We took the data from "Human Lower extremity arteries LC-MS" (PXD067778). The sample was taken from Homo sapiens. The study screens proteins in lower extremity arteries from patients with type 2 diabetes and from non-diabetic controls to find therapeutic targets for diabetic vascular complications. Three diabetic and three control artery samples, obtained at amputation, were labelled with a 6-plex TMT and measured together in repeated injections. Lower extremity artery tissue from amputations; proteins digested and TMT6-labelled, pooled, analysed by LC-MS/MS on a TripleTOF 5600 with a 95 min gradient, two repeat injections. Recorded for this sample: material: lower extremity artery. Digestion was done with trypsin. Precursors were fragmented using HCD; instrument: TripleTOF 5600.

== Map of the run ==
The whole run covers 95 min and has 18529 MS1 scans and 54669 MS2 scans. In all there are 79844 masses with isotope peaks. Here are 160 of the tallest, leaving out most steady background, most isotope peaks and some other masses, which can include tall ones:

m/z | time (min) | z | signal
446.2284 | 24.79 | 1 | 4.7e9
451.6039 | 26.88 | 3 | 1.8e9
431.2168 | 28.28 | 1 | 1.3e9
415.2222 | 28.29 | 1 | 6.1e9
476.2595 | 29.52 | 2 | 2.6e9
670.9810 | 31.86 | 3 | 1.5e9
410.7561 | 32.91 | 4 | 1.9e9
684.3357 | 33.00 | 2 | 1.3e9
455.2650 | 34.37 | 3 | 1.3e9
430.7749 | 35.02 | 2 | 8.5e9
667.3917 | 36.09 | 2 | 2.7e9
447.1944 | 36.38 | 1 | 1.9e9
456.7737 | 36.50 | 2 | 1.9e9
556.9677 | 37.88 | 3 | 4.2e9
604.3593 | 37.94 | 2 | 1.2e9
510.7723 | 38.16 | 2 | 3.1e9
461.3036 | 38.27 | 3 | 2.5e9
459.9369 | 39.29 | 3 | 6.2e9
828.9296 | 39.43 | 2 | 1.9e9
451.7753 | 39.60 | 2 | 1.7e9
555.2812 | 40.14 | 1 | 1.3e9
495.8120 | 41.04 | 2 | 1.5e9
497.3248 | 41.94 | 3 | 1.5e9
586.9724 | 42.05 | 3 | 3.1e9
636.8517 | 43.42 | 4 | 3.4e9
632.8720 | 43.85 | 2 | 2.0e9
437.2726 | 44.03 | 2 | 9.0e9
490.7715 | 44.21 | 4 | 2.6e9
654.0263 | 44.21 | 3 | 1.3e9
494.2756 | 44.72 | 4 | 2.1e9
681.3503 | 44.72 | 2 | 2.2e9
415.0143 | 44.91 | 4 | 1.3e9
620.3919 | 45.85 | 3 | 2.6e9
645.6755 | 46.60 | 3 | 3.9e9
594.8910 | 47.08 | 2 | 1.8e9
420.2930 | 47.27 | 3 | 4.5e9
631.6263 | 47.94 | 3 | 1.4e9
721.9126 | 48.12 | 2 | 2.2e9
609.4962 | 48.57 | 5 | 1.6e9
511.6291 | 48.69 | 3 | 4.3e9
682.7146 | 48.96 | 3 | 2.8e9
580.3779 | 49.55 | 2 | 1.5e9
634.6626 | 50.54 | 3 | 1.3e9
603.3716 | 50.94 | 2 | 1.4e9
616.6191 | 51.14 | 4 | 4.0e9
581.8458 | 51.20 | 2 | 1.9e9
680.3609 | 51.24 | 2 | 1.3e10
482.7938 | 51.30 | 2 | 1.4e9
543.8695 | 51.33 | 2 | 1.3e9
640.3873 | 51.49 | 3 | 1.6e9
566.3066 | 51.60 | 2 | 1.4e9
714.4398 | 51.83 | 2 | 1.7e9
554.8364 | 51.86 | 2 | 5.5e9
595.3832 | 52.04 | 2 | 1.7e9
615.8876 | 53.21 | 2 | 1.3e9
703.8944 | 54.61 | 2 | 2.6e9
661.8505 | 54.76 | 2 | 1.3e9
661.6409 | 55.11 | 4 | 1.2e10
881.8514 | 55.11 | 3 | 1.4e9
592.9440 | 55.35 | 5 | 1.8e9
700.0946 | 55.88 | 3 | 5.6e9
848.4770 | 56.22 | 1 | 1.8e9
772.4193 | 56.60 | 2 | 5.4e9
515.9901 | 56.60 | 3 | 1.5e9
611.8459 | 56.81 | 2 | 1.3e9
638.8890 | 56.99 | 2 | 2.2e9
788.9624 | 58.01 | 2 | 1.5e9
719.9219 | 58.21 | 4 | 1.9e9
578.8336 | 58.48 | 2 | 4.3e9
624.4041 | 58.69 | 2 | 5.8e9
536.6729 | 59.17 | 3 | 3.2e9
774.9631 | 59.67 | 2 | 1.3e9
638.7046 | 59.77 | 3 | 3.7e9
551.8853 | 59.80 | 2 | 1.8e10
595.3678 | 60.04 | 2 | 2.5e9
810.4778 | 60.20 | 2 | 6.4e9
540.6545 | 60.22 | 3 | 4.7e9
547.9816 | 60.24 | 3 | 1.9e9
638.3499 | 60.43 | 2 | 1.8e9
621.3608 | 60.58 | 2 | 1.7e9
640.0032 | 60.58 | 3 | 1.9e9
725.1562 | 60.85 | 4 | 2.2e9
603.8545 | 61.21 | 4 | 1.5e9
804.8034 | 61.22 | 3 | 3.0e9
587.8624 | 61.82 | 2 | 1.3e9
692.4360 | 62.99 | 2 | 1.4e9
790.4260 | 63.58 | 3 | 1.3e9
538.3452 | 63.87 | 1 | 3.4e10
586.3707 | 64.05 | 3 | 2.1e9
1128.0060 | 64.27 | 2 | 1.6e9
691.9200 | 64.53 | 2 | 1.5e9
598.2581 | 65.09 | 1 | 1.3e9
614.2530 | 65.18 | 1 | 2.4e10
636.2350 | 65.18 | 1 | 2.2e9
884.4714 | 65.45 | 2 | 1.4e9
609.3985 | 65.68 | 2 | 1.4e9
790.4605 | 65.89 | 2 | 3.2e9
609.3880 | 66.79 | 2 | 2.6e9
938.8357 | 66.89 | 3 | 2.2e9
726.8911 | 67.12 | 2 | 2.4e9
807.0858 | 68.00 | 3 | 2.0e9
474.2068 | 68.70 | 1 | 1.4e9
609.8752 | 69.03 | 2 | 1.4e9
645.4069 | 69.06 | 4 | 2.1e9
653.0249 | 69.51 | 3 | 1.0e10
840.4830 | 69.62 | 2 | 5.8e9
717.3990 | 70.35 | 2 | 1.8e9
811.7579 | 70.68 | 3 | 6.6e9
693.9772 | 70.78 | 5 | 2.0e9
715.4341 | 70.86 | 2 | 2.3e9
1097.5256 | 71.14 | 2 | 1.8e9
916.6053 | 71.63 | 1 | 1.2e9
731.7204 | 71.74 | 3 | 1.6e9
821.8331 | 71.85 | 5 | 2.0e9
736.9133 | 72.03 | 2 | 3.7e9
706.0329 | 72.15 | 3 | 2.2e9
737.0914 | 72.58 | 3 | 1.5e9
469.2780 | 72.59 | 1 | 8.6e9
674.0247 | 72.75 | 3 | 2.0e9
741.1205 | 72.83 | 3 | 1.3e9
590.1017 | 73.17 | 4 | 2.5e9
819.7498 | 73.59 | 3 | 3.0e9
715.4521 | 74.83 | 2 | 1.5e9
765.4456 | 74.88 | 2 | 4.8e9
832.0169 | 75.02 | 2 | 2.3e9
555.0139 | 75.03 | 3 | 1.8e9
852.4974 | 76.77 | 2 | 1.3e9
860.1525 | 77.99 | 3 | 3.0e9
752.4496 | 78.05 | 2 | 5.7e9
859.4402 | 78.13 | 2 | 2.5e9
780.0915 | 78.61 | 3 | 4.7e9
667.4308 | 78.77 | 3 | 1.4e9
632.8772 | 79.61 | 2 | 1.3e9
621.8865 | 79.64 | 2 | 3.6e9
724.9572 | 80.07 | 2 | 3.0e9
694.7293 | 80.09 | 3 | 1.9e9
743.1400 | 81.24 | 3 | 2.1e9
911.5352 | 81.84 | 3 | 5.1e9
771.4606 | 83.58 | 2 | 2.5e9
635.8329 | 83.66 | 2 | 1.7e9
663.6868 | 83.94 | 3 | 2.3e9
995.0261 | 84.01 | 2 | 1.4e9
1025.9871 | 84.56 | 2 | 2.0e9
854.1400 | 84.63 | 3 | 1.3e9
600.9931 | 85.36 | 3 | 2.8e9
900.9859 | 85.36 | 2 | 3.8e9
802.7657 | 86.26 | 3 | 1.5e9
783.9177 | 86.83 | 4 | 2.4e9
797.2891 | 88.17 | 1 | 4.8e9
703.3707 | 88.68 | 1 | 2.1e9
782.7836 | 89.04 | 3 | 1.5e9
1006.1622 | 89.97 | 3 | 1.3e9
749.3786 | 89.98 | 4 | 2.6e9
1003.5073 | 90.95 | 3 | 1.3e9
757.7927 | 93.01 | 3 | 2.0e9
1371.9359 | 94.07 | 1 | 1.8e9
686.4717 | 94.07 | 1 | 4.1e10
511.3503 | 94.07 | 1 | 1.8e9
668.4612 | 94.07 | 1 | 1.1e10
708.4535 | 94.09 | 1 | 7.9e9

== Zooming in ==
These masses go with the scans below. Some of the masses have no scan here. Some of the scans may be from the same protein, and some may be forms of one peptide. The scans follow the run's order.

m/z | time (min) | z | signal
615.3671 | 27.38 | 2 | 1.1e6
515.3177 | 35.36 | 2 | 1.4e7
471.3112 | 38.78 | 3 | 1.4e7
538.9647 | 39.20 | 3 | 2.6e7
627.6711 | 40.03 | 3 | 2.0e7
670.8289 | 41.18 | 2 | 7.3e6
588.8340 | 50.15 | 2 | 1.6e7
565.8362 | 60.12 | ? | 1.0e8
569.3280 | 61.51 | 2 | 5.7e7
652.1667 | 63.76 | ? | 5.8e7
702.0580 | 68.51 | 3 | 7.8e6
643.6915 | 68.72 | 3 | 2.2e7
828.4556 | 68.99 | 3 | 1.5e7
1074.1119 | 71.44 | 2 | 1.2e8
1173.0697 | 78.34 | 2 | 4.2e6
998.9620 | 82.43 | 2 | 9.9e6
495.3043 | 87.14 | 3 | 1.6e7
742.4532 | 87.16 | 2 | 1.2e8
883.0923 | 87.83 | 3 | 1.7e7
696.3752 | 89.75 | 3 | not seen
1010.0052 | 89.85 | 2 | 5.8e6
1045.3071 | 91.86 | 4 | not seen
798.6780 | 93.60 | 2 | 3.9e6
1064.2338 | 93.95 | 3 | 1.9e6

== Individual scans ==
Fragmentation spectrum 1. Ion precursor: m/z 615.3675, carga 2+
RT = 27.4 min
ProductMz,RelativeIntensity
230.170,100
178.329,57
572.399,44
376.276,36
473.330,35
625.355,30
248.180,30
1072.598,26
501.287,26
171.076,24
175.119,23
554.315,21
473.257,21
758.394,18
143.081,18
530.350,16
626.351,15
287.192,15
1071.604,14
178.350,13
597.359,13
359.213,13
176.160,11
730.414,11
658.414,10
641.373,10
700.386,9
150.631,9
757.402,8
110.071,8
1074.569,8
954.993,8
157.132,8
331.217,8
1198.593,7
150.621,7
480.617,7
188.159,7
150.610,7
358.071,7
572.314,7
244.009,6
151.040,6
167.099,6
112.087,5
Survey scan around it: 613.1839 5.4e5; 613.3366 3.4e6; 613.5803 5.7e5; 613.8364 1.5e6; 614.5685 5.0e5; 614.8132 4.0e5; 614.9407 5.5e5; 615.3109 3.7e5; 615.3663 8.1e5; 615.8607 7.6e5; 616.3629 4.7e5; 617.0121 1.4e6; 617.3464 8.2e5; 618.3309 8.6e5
Hits:
1. [+229.1629]-ENVQGPK[+229.1629]	confident, 99%
From: Laminin subunit alpha-5 (LAMA5, O15230)
Explained peaks:
y1 376.276
y2 473.330
y3 530.350
y4 658.414
b1 359.213
b2 473.257
b3 572.314
b4 700.386
b5 757.402
y4-NH3 641.373
b3-H2O 554.315
a1 331.217
cleaved tag 230.170

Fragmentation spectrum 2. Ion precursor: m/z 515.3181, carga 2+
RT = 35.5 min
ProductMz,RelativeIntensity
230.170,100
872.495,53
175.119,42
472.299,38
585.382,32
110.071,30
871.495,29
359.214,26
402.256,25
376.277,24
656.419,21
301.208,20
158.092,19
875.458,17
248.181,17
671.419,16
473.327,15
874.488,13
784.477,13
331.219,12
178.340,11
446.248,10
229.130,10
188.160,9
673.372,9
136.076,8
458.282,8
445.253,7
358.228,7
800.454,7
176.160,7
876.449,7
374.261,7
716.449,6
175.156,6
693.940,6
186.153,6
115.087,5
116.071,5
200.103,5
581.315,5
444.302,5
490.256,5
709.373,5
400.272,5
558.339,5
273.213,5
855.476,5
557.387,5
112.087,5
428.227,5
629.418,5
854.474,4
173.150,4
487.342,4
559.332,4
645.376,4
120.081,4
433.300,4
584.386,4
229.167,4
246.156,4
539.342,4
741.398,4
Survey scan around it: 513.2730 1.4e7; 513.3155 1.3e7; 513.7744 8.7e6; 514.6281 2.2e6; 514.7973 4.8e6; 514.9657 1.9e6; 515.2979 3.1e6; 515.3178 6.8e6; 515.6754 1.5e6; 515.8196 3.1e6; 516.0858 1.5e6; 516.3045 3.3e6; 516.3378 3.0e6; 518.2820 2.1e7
Hits:
1. [+229.1629]-ELIAQAR	confident, 99%
From: Laminin subunit alpha-5 (LAMA5, O15230)
Explained peaks:
y1 175.119
y2 246.156
y4 445.253
y5 558.339
y6 671.419
b1 359.214
b2 472.299
b3 585.382
b4 656.419
b5 784.477
y1-NH3 158.092
y2-NH3 229.130
y4-NH3 428.227
a1 331.219
a2 444.302
a3 557.387
imm R-NH3 112.087
cleaved tag 230.170

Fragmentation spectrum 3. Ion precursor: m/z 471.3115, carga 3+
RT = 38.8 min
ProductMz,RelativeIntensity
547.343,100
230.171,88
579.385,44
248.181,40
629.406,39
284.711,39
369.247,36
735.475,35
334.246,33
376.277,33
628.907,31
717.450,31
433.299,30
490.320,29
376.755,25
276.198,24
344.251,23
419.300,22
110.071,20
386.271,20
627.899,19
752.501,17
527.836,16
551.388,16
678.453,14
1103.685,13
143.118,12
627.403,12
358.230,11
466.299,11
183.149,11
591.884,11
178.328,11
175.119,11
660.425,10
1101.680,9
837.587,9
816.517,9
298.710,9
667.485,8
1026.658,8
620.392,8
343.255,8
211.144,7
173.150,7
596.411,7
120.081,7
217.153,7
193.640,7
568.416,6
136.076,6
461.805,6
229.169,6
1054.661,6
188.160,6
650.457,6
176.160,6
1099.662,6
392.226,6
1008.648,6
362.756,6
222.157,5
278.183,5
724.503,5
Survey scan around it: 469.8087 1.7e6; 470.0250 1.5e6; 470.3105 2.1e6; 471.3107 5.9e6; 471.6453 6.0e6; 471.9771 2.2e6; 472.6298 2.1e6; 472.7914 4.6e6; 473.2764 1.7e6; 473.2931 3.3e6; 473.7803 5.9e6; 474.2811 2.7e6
Hits:
1. [+229.1629]-RPIVGLGGGK[+229.1629]	confident, 99%
From: Four and a half LIM domains protein 3 (FHL3, Q13643)
Explained peaks:
y1 376.277
y2 433.299
y2^2+ 217.153
y3 490.320
y4 547.343
y5 660.425
y6 717.450
y7 816.517
y9 1026.658
b1 386.271
b1^2+ 193.640
b3 596.411
b3^2+ 298.710
b5 752.501
b5^2+ 376.755
b7^2+ 461.805
b2-NH3 466.299
b3-NH3 579.385
b4-NH3 678.453
b5-NH3 735.475
a3 568.416
a5 724.503
PI-CO internal 183.149
PI internal 211.144
cleaved tag 230.171

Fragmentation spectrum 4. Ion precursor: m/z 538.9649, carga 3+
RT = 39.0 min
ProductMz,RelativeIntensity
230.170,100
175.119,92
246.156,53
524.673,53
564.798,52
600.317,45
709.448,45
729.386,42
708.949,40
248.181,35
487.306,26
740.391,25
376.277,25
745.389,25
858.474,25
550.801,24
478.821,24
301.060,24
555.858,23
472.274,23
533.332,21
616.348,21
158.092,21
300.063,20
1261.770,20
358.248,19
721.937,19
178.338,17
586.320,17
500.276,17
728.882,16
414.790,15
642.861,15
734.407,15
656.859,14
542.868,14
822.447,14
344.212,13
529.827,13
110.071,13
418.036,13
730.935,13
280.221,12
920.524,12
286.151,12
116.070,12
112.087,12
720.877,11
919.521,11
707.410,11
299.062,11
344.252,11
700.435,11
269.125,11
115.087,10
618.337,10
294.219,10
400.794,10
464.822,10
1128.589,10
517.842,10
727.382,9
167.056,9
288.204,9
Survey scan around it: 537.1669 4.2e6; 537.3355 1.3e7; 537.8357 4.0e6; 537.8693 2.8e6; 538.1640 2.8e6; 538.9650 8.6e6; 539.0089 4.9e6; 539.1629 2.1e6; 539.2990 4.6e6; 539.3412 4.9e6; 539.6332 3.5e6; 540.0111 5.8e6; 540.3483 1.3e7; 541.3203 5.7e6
Hits:
1. [+229.1629]-NQERLEEALQR	confident, 99%
From: Laminin subunit alpha-5 (LAMA5, O15230)
Explained peaks:
y1 175.119
y4 487.306
y5 616.348
y6 745.389
y7 858.474
b1 344.212
b2 472.274
b6^2+ 500.276
b7 1128.589
b7^2+ 564.798
b8^2+ 600.317
b9^2+ 656.859
y1-NH3 158.092
y2-NH3 286.151
y6-H2O 727.382
b4-NH3 740.391
imm R-NH3 112.087
cleaved tag 230.170

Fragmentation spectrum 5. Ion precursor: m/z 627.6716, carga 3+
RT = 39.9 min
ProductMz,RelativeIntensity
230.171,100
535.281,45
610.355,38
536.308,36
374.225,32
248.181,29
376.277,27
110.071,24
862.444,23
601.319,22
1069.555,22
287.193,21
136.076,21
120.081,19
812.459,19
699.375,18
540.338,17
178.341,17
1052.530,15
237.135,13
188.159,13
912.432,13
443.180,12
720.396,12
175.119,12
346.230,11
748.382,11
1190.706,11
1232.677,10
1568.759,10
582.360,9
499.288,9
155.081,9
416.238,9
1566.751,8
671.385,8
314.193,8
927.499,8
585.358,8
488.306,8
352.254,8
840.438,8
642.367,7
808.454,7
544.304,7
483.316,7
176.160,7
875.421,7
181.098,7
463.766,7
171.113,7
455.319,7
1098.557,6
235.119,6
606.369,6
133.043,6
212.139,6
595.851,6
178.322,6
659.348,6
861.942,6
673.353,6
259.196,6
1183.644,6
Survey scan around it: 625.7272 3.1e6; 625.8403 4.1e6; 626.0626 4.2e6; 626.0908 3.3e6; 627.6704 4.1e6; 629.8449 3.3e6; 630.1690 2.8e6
Hits:
1. [+229.1629]-GSPRPTEDLYC[+57.0215]K[+229.1629]	confident, 99%
From: Laminin subunit alpha-5 (LAMA5, O15230)
Explained peaks:
y1 376.277
y2 536.308
y3 699.375
y4 812.459
b1 287.193
b2 374.225
b4^2+ 314.193
b8 1069.555
b8^2+ 535.281
b10^2+ 673.353
b4-NH3 610.355
b6-NH3 808.454
b8-NH3 1052.530
a1 259.196
a2 346.230
PTED internal 443.180
imm C(cam) 133.043
imm Y 136.076
cleaved tag 230.171

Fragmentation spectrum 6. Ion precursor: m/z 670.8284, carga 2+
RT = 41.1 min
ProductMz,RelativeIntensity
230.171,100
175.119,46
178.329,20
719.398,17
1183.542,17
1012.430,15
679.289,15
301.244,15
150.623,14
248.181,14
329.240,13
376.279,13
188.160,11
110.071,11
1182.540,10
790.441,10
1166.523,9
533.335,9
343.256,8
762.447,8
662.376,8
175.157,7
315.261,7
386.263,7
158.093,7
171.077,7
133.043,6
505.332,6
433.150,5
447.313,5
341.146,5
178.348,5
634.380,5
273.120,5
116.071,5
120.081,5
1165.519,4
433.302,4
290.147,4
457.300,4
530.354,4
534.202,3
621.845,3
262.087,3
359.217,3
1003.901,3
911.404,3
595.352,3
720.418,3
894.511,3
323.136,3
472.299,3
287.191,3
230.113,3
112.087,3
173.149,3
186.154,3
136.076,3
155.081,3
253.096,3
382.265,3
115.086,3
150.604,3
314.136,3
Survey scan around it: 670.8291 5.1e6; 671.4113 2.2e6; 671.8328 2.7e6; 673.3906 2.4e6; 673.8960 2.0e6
Hits:
1. [+229.1629]-VGFEGATC[+57.0215]DR	confident, 99%
From: Laminin subunit alpha-5 (LAMA5, O15230)
Explained peaks:
y1 175.119
y2 290.147
y6 679.289
y9 1012.430
b1 329.240
b2 386.263
b3 533.335
b4 662.376
b5 719.398
b6 790.441
b9 1166.523
y1-NH3 158.093
y2-NH3 273.120
y3-NH3 433.150
y4-NH3 534.202
a1 301.244
a3 505.332
a4 634.380
GAT internal 230.113
imm R-NH3 112.087
imm F 120.081
imm C(cam) 133.043
cleaved tag 230.171

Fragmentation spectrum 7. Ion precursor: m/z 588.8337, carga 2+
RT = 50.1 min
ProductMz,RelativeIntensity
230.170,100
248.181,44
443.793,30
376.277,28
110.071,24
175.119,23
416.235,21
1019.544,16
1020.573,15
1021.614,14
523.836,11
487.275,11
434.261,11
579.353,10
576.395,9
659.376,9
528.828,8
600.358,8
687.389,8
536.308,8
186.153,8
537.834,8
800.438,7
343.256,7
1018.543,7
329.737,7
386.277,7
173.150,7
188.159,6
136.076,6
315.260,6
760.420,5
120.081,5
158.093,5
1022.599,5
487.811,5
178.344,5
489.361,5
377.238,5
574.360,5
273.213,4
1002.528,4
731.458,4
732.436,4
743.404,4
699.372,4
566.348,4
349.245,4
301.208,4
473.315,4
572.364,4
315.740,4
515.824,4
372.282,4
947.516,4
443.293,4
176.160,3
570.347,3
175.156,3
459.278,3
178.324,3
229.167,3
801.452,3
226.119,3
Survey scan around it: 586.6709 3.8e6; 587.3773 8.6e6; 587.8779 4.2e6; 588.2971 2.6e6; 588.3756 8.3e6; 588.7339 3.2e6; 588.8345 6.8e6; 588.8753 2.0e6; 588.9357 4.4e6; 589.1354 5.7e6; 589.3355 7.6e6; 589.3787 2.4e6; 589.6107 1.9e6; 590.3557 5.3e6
Hits:
1. [+229.1629]-FGPQTLER	fairly confident, 90%
From: Laminin subunit alpha-5 (LAMA5, O15230)
Explained peaks:
y1 175.119
y6 743.404
y7 800.438
b1 377.238
b2 434.261
b4 659.376
b5 760.420
y1-NH3 158.093
a1 349.245
imm F 120.081
cleaved tag 230.170

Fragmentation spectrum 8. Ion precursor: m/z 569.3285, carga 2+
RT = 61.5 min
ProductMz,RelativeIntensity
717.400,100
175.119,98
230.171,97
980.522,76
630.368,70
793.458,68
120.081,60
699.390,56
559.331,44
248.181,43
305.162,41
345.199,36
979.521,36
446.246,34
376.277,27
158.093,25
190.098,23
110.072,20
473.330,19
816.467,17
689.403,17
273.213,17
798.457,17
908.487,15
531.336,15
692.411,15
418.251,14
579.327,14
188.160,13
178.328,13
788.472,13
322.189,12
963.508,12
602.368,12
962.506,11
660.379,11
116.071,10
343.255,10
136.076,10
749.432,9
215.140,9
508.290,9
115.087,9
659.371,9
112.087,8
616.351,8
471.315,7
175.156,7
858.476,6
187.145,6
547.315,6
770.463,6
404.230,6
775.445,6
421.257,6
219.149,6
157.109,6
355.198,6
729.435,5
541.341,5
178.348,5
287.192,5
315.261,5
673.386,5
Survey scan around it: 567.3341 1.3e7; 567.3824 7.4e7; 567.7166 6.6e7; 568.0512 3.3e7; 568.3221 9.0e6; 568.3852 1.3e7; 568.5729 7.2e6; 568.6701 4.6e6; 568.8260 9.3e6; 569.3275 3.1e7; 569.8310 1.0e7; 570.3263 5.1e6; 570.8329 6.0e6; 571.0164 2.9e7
Hits:
1. [+229.1629]-DTLASVFR	confident, 99%
From: Laminin subunit alpha-5 (LAMA5, O15230)
Explained peaks:
y1 175.119
y2 322.189
y3 421.257
y4 508.290
y5 579.327
y6 692.411
y7 793.458
b1 345.199
b2 446.246
b3 559.331
b4 630.368
b5 717.400
b6 816.467
y1-H2O 157.109
y1-NH3 158.093
y2-NH3 305.162
y3-NH3 404.230
y7-H2O 775.445
b5-H2O 699.390
b6-H2O 798.457
a2 418.251
a3 531.336
a5 689.403
a6 788.472
TL-CO internal 187.145
TL internal 215.140
imm R-NH3 112.087
imm F 120.081
cleaved tag 230.171

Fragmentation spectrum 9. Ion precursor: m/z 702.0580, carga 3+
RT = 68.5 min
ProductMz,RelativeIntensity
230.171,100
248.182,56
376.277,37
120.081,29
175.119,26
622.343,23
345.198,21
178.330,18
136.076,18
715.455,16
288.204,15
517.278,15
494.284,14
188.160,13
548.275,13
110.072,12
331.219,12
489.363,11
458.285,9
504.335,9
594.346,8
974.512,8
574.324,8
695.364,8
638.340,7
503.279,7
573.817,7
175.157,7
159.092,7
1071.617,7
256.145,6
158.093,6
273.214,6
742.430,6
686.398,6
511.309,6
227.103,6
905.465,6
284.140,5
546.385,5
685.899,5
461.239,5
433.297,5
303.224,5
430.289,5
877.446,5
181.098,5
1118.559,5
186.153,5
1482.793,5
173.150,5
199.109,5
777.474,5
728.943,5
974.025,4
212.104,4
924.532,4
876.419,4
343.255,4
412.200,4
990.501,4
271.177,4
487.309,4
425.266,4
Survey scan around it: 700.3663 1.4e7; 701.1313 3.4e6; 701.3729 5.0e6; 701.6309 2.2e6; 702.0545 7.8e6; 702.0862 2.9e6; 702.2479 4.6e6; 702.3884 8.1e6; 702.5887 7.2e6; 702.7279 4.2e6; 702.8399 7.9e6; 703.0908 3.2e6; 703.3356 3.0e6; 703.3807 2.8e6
Hits:
1. [+229.1629]-TYQPWQFFASSK[+229.1629]R	fairly confident, 90%
From: Laminin subunit alpha-5 (LAMA5, O15230)
Explained peaks:
y1 175.119
y5 777.474
y6 924.532
y7 1071.617
y10 1482.793
b1 331.219
b2 494.284
b3 622.343
b5 905.465
y1-NH3 158.093
a1 303.224
a3 594.346
QPW internal 412.200
imm F 120.081
imm Y 136.076
imm W 159.092
cleaved tag 230.171

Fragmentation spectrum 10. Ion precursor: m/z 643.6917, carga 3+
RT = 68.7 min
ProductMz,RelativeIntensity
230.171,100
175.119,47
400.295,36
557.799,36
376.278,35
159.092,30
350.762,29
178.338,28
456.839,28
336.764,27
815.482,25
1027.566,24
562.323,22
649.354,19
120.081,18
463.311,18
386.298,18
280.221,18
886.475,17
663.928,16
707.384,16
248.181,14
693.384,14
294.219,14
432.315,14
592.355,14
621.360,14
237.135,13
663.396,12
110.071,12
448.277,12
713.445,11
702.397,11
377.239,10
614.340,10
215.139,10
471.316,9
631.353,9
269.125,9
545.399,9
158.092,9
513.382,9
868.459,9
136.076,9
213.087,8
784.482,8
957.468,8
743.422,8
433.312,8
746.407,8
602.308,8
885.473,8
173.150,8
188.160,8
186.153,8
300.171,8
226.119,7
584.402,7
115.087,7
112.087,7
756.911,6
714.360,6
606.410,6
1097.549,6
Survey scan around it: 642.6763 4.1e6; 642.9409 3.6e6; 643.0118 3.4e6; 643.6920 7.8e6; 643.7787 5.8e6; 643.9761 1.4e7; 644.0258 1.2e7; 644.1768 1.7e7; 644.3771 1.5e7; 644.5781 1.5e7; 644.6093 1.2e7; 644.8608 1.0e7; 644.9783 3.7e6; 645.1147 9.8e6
Hits:
1. [+229.1629]-FANSPRPDLWVLER	confident, 99%
From: Laminin subunit alpha-5 (LAMA5, O15230) (or a close relative)
Explained peaks:
y1 175.119
y5 702.397
y6 815.482
y8 1027.566
b1 377.239
b2 448.277
b3 562.323
b4 649.354
b5 746.407
b8^2+ 557.799
b9^2+ 614.340
b10^2+ 707.384
b11^2+ 756.911
y1-NH3 158.092
b4-H2O 631.353
b6-NH3 885.473
b8-NH3 1097.549
a4 621.360
imm R-NH3 112.087
imm F 120.081
imm W 159.092
cleaved tag 230.171
Likely also present: [+229.1629]-VAAIEALNDGELQK[+229.1629]/3 at m/z 643.71, with y1 376.278, b3 471.316, b4 584.402, b5 713.445, b6 784.482

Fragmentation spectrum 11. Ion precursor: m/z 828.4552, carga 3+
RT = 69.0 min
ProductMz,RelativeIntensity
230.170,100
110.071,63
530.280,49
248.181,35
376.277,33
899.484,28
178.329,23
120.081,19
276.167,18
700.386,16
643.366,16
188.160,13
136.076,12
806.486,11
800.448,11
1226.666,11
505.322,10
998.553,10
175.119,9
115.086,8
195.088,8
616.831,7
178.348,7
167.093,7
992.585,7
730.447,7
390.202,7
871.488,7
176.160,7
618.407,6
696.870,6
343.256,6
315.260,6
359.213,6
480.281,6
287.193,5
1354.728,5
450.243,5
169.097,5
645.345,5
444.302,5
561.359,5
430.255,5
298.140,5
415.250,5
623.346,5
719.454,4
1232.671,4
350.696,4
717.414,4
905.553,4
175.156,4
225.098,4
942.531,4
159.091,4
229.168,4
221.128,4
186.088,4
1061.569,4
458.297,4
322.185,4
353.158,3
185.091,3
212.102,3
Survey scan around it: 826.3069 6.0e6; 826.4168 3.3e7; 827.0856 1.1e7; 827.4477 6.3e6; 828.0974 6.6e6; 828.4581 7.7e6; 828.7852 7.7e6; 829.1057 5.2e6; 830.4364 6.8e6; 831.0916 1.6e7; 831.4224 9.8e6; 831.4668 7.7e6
Hits:
1. [+229.1629]-GQDLGQAVLDAGHSVSTLEK[+229.1629]	confident, 99%
From: Laminin subunit alpha-5 (LAMA5, O15230)
Explained peaks:
y1 376.277
y2 505.322
y3 618.407
y4 719.454
y5 806.486
y6 905.553
y7 992.585
b1 287.193
b2 415.250
b3 530.280
b4 643.366
b5 700.386
b7 899.484
b8 998.553
b10 1226.666
b12 1354.728
a7 871.488
AGHS internal 353.158
imm H 110.071
cleaved tag 230.170

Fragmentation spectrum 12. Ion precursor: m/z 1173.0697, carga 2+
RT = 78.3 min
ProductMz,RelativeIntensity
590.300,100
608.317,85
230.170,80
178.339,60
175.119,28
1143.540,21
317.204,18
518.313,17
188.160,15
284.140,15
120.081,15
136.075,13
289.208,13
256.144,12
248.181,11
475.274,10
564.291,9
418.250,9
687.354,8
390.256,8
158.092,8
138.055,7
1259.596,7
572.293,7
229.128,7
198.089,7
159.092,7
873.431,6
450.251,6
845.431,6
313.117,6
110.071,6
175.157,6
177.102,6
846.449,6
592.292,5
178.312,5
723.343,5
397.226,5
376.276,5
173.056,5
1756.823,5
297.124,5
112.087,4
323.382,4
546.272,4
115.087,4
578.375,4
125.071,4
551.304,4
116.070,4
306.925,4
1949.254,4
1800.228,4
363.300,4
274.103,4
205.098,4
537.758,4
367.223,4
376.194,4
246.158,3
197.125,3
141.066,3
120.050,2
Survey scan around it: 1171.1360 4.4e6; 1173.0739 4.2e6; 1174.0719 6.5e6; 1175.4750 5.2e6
Hits:
1. [+229.1629]-STGDPWLTDGSYLDGTGFAR	confident, 99%
From: Laminin subunit alpha-5 (LAMA5, O15230)
Explained peaks:
y1 175.119
y2 246.158
y4 450.251
y5 551.304
y6 608.317
y7 723.343
y11 1143.540
b1 317.204
b2 418.250
b3 475.274
b4 590.300
b5 687.354
b6 873.431
b10 1259.596
y1-NH3 158.092
y2-NH3 229.128
y3-NH3 376.194
b4-H2O 572.293
a1 289.208
a2 390.256
GD internal 173.056
GF-CO internal 177.102
GF internal 205.098
PW-CO internal 256.144
TGD internal 274.103
PW internal 284.140
PWL internal 397.226
imm R-NH3 112.087
imm F 120.081
imm Y 136.075
imm W 159.092
cleaved tag 230.170

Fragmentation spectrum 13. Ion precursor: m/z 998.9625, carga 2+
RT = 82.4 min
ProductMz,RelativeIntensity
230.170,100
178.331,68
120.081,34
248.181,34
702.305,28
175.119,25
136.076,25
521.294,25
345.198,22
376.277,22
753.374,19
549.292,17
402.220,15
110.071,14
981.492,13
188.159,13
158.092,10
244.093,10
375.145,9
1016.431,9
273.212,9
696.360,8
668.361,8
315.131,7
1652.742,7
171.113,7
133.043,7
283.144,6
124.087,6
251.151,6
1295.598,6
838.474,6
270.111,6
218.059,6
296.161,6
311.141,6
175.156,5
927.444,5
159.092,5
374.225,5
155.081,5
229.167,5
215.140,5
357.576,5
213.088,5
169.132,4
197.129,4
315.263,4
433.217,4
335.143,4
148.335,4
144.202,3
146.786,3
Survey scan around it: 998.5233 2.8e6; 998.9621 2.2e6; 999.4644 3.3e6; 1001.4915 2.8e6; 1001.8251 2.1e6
Hits:
1. [+229.1629]-DGFFGLDQADYFGC[+57.0215]R	confident, 99%
From: Laminin subunit alpha-5 (LAMA5, O15230)
Explained peaks:
y1 175.119
y2 335.143
y5 702.305
y8 1016.431
y14 1652.742
b1 345.198
b2 402.220
b3 549.292
b4 696.360
b5 753.374
b7 981.492
b10 1295.598
y1-NH3 158.092
y3-NH3 375.145
a2 374.225
a3 521.294
a4 668.361
GL internal 171.113
GC[+57.0215] internal 218.059
DQ internal 244.093
YF-CO internal 283.144
YF internal 311.141
DQA internal 315.131
imm F 120.081
imm C(cam) 133.043
imm Y 136.076
cleaved tag 230.170

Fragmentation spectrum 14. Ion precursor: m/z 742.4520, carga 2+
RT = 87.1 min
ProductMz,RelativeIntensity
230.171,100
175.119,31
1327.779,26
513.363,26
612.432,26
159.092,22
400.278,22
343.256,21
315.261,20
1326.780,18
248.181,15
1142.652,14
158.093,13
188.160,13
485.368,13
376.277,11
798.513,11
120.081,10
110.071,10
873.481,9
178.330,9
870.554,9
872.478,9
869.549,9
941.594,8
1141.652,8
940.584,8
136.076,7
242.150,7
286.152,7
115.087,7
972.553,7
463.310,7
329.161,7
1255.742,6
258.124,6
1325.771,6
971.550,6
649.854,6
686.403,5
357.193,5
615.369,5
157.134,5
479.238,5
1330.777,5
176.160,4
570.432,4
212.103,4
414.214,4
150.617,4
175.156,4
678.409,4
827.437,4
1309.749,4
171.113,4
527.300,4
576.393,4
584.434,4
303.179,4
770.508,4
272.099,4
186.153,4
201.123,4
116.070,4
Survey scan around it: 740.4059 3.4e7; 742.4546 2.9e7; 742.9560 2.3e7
Hits:
1. [+229.1629]-LGLVWAALQGAR	confident, 99%
From: Laminin subunit alpha-5 (LAMA5, O15230)
Explained peaks:
y1 175.119
y3 303.179
y7 686.403
y8 872.478
y9 971.550
y11 1141.652
b1 343.256
b2 400.278
b3 513.363
b4 612.432
b5 798.513
b6 869.549
b7 940.584
y1-NH3 158.093
y3-NH3 286.152
y4-NH3 414.214
y5-NH3 527.300
a1 315.261
a3 485.368
a4 584.434
GL internal 171.113
LQ internal 242.150
WA internal 258.124
WAA internal 329.161
VWA internal 357.193
imm W 159.092
cleaved tag 230.171
b6 isotope 870.554
y8 isotope 873.481
b7 isotope 941.594
y9 isotope 972.553

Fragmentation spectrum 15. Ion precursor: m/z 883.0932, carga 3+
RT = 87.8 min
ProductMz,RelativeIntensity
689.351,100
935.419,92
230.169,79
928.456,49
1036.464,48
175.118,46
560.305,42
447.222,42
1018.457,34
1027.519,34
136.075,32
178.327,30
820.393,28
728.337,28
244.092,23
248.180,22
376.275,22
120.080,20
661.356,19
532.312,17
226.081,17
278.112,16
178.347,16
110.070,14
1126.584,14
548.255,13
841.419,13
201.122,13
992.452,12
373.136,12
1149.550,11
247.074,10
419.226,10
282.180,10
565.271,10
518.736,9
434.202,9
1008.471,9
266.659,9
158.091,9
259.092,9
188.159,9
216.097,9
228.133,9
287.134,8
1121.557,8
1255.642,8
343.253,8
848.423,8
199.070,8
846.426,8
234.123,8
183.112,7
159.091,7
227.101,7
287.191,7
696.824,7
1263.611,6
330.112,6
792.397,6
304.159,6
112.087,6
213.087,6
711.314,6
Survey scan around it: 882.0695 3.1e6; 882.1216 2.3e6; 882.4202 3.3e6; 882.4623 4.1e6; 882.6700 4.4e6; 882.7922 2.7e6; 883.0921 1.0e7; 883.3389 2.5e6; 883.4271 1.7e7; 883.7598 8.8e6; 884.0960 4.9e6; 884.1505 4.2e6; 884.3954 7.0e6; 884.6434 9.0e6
Hits:
1. [+229.1629]-GC[+57.0215]IEMDTLNEEVVSLYNFER	confident, 99%
From: Laminin subunit alpha-5 (LAMA5, O15230)
Explained peaks:
y1 175.118
y2 304.159
y4 565.271
y5 728.337
y6 841.419
y7 928.456
y8 1027.519
y9 1126.584
y10 1255.642
b1 287.191
b2 447.222
b3 560.305
b4 689.351
b5 820.393
b6 935.419
b7 1036.464
b8 1149.550
y1-NH3 158.091
y2-NH3 287.134
y3-NH3 434.202
y4-NH3 548.255
y5-NH3 711.314
y14-NH3^2+ 848.423
b7-H2O 1018.457
a2 419.226
a3 532.312
a4 661.356
a5 792.397
a7 1008.471
a8 1121.557
SL-H2O internal 183.112
SL internal 201.122
NE-CO internal 216.097
NE-H2O internal 226.081
LN internal 228.133
NE internal 244.092
MD internal 247.074
EE internal 259.092
YN internal 278.112
NEE internal 373.136
imm R-NH3 112.087
imm F 120.080
imm Y 136.075
cleaved tag 230.169

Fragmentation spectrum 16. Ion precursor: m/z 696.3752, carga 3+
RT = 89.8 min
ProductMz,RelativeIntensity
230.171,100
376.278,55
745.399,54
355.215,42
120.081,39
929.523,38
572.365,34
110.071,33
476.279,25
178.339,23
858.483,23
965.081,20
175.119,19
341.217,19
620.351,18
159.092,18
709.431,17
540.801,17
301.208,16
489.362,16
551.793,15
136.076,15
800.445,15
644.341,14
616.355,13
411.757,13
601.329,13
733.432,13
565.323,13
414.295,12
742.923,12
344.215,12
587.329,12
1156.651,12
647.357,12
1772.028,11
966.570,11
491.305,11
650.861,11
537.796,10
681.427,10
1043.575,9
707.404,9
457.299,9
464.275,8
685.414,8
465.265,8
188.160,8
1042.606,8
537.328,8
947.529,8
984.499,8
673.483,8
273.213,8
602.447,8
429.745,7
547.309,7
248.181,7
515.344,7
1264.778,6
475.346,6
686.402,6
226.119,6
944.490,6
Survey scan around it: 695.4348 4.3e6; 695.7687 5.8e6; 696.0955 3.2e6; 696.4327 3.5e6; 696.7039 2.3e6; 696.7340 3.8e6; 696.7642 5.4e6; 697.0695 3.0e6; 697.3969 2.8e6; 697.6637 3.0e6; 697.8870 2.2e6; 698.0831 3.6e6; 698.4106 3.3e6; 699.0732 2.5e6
Hits:
1. [+229.1629]-NILDDFREAYFWLR	fairly confident, 90%
From: Dolichyl-diphosphooligosaccharide--protein glycosyltransferase subunit STT3B (STT3B, Q8TCJ2)
Explained peaks:
y1 175.119
y7 984.499
y9^2+ 644.341
b1 344.215
b2 457.299
b4 685.414
b5 800.445
imm F 120.081
imm Y 136.076
imm W 159.092
cleaved tag 230.171
Likely also present: [+229.1629]-SLADELALVDVLEDK[+229.1629]/3 at m/z 696.73, with y1 376.278, y2 491.305, b4 616.355, y3 620.351, y4 733.432, b5 745.399, b6 858.483, b7 929.523, y6 947.529, b8 1042.606

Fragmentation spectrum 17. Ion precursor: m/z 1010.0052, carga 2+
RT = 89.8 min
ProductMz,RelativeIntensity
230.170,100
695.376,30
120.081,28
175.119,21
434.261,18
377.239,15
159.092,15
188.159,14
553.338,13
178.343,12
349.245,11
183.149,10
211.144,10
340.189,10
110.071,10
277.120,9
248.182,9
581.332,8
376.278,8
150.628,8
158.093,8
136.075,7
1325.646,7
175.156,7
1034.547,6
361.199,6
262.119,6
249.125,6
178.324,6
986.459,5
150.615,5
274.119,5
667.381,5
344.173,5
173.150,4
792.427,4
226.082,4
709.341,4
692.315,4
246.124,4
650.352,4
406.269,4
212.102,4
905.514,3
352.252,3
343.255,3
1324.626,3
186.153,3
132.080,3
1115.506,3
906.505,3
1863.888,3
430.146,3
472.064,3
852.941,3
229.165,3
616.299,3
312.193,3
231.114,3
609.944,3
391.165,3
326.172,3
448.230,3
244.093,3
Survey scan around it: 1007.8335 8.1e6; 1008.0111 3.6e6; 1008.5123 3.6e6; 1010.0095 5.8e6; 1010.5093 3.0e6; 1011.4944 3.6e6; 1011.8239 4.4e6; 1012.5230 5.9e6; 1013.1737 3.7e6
Hits:
1. [+229.1629]-FGFNPLEFENFSWR	confident, 99%
From: Laminin subunit alpha-5 (LAMA5, O15230)
Explained peaks:
y1 175.119
y2 361.199
y3 448.230
y5 709.341
y10 1324.626
b1 377.239
b2 434.261
b3 581.332
b4 695.376
b5 792.427
b6 905.514
b7 1034.547
y1-NH3 158.093
y2-NH3 344.173
y5-NH3 692.315
a1 349.245
a2 406.269
a3 553.338
a4 667.381
PLE internal 340.189
FEN internal 391.165
PLEFE internal 616.299
imm F 120.081
imm W 159.092
cleaved tag 230.170

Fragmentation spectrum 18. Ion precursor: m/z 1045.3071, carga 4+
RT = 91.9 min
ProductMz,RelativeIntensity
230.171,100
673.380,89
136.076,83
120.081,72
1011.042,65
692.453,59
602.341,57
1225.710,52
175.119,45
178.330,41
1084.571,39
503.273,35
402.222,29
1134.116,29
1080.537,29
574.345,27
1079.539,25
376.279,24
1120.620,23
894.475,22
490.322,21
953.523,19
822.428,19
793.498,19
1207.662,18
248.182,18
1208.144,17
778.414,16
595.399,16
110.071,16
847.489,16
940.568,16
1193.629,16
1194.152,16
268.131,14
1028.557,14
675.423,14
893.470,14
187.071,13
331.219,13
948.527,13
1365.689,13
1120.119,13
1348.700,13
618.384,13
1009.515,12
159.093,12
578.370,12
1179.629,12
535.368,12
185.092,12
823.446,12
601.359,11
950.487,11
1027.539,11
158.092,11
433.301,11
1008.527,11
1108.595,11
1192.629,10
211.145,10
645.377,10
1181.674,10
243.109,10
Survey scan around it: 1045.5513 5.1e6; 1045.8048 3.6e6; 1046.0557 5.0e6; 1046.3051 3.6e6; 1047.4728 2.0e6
Hits:
1. [+229.1629]-GDTVAPGAEGLLNLRPDDFVFYVGGYPSTFTPPPLLR	fairly confident, 90%
From: Laminin subunit alpha-5 (LAMA5, O15230)
Explained peaks:
y1 175.119
y5 595.399
y6 692.453
y7 793.498
y8 940.568
y11 1225.710
b2 402.222
b3 503.273
b4 602.341
b5 673.380
b9 1027.539
b15^2+ 847.489
b17^2+ 953.523
b18^2+ 1011.042
b19^2+ 1084.571
b20^2+ 1134.116
b21^2+ 1207.662
y1-NH3 158.092
y5-NH3 578.370
y6-NH3 675.423
b9-H2O 1009.515
b11-H2O 1179.629
a4 574.345
PS internal 185.092
EG internal 187.071
PL internal 211.145
imm F 120.081
imm Y 136.076
cleaved tag 230.171

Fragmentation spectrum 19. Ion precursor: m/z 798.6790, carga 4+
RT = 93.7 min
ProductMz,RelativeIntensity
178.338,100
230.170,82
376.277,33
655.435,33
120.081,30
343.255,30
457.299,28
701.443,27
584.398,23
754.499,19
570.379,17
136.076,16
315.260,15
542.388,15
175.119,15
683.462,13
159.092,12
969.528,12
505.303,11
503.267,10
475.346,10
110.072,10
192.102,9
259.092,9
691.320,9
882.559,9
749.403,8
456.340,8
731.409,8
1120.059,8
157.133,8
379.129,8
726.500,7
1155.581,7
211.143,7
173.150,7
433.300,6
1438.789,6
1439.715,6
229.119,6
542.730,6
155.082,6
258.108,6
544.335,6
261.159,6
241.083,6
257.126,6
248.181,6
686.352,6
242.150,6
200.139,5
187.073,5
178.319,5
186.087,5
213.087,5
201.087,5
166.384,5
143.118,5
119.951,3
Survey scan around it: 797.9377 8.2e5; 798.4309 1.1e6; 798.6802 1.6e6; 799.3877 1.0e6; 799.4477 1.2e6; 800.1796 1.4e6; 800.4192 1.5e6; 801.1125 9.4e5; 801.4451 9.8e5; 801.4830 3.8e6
Hits:
1. [+229.1629]-ILQAVQAAEDAAGQALQQADHTWATVVR as its M+1 isotope	fairly confident, 90%
From: Laminin subunit alpha-5 (LAMA5, O15230)
Explained peaks:
y1 175.119
y6 731.409
y8 969.528
y10 1155.581
b1 343.255
b2 456.340
b3 584.398
b4 655.435
b5 754.499
b6 882.559
a1 315.260
AGQ internal 257.126
DAA internal 258.108
imm H 110.072
imm W 159.092
cleaved tag 230.170

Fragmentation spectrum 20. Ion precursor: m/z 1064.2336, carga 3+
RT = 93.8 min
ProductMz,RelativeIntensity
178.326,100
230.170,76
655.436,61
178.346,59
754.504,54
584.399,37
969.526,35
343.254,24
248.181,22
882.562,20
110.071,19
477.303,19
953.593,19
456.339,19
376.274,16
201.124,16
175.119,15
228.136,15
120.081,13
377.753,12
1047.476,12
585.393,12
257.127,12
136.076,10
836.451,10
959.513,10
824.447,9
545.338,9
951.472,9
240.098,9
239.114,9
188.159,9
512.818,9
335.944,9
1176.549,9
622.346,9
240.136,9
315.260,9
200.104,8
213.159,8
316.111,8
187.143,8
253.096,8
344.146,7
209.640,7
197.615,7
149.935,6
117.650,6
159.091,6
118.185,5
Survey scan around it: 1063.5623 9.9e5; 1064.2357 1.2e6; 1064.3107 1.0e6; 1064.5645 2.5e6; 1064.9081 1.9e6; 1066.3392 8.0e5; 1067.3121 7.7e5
Hits:
1. [+229.1629]-ILQAVQAAEDAAGQALQQADHTWATVVR	fairly confident, 90%
From: Laminin subunit alpha-5 (LAMA5, O15230)
Explained peaks:
y1 175.119
y5 545.338
y8 969.526
b1 343.254
b2 456.339
b3 584.399
b4 655.436
b5 754.504
b6 882.562
b7 953.593
a1 315.260
AAG internal 200.104
AGQ internal 257.127
imm H 110.071
imm W 159.091
cleaved tag 230.170

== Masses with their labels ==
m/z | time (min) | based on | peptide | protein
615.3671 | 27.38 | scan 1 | [+229.1629]-ENVQGPK[+229.1629] | LAMA5
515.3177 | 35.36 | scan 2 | [+229.1629]-ELIAQAR | LAMA5
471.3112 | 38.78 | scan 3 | [+229.1629]-RPIVGLGGGK[+229.1629] | FHL3
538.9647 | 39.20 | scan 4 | [+229.1629]-NQERLEEALQR | LAMA5
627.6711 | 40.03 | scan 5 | [+229.1629]-GSPRPTEDLYC[+57.0215]K[+229.1629] | LAMA5
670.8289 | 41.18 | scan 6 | [+229.1629]-VGFEGATC[+57.0215]DR | LAMA5
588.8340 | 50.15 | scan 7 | [+229.1629]-FGPQTLER | LAMA5
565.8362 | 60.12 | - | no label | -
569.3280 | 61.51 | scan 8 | [+229.1629]-DTLASVFR | LAMA5
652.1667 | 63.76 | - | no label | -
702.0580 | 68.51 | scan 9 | [+229.1629]-TYQPWQFFASSK[+229.1629]R | LAMA5
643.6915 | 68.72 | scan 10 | [+229.1629]-FANSPRPDLWVLER | LAMA5 (or a close relative)
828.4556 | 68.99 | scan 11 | [+229.1629]-GQDLGQAVLDAGHSVSTLEK[+229.1629] | LAMA5
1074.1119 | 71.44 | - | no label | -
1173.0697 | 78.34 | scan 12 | [+229.1629]-STGDPWLTDGSYLDGTGFAR | LAMA5
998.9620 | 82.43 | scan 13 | [+229.1629]-DGFFGLDQADYFGC[+57.0215]R | LAMA5
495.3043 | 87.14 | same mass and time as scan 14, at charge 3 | [+229.1629]-LGLVWAALQGAR | LAMA5
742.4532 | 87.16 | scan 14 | [+229.1629]-LGLVWAALQGAR | LAMA5
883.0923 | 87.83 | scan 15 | [+229.1629]-GC[+57.0215]IEMDTLNEEVVSLYNFER | LAMA5
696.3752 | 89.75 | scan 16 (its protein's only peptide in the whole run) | [+229.1629]-NILDDFREAYFWLR | STT3B (rests on one peptide)
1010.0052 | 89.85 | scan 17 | [+229.1629]-FGFNPLEFENFSWR | LAMA5
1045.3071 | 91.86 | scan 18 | [+229.1629]-GDTVAPGAEGLLNLRPDDFVFYVGGYPSTFTPPPLLR | LAMA5
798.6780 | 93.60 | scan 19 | [+229.1629]-ILQAVQAAEDAAGQALQQADHTWATVVR as its M+1 isotope | LAMA5
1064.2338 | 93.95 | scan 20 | [+229.1629]-ILQAVQAAEDAAGQALQQADHTWATVVR | LAMA5

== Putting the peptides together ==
- Scans 1, 2, 4, 5, 6, 7, 8, 9, 10, 11, 12, 13, 14, 15, 17, 18, 19 and 20: 17 peptides of Laminin subunit alpha-5 (LAMA5, O15230). These scans cover residues 72-83, 161-174, 181-193, 199-206, 564-573, 813-827, 891-904, 1600-1606, 2405-2415, 2435-2442, 2528-2555, 2583-2594, 2669-2688, 2721-2727, 2856-2892, 2898-2917 and 2934-2953 of its 3695 residues. 1 of the peptides could also come from a close relative.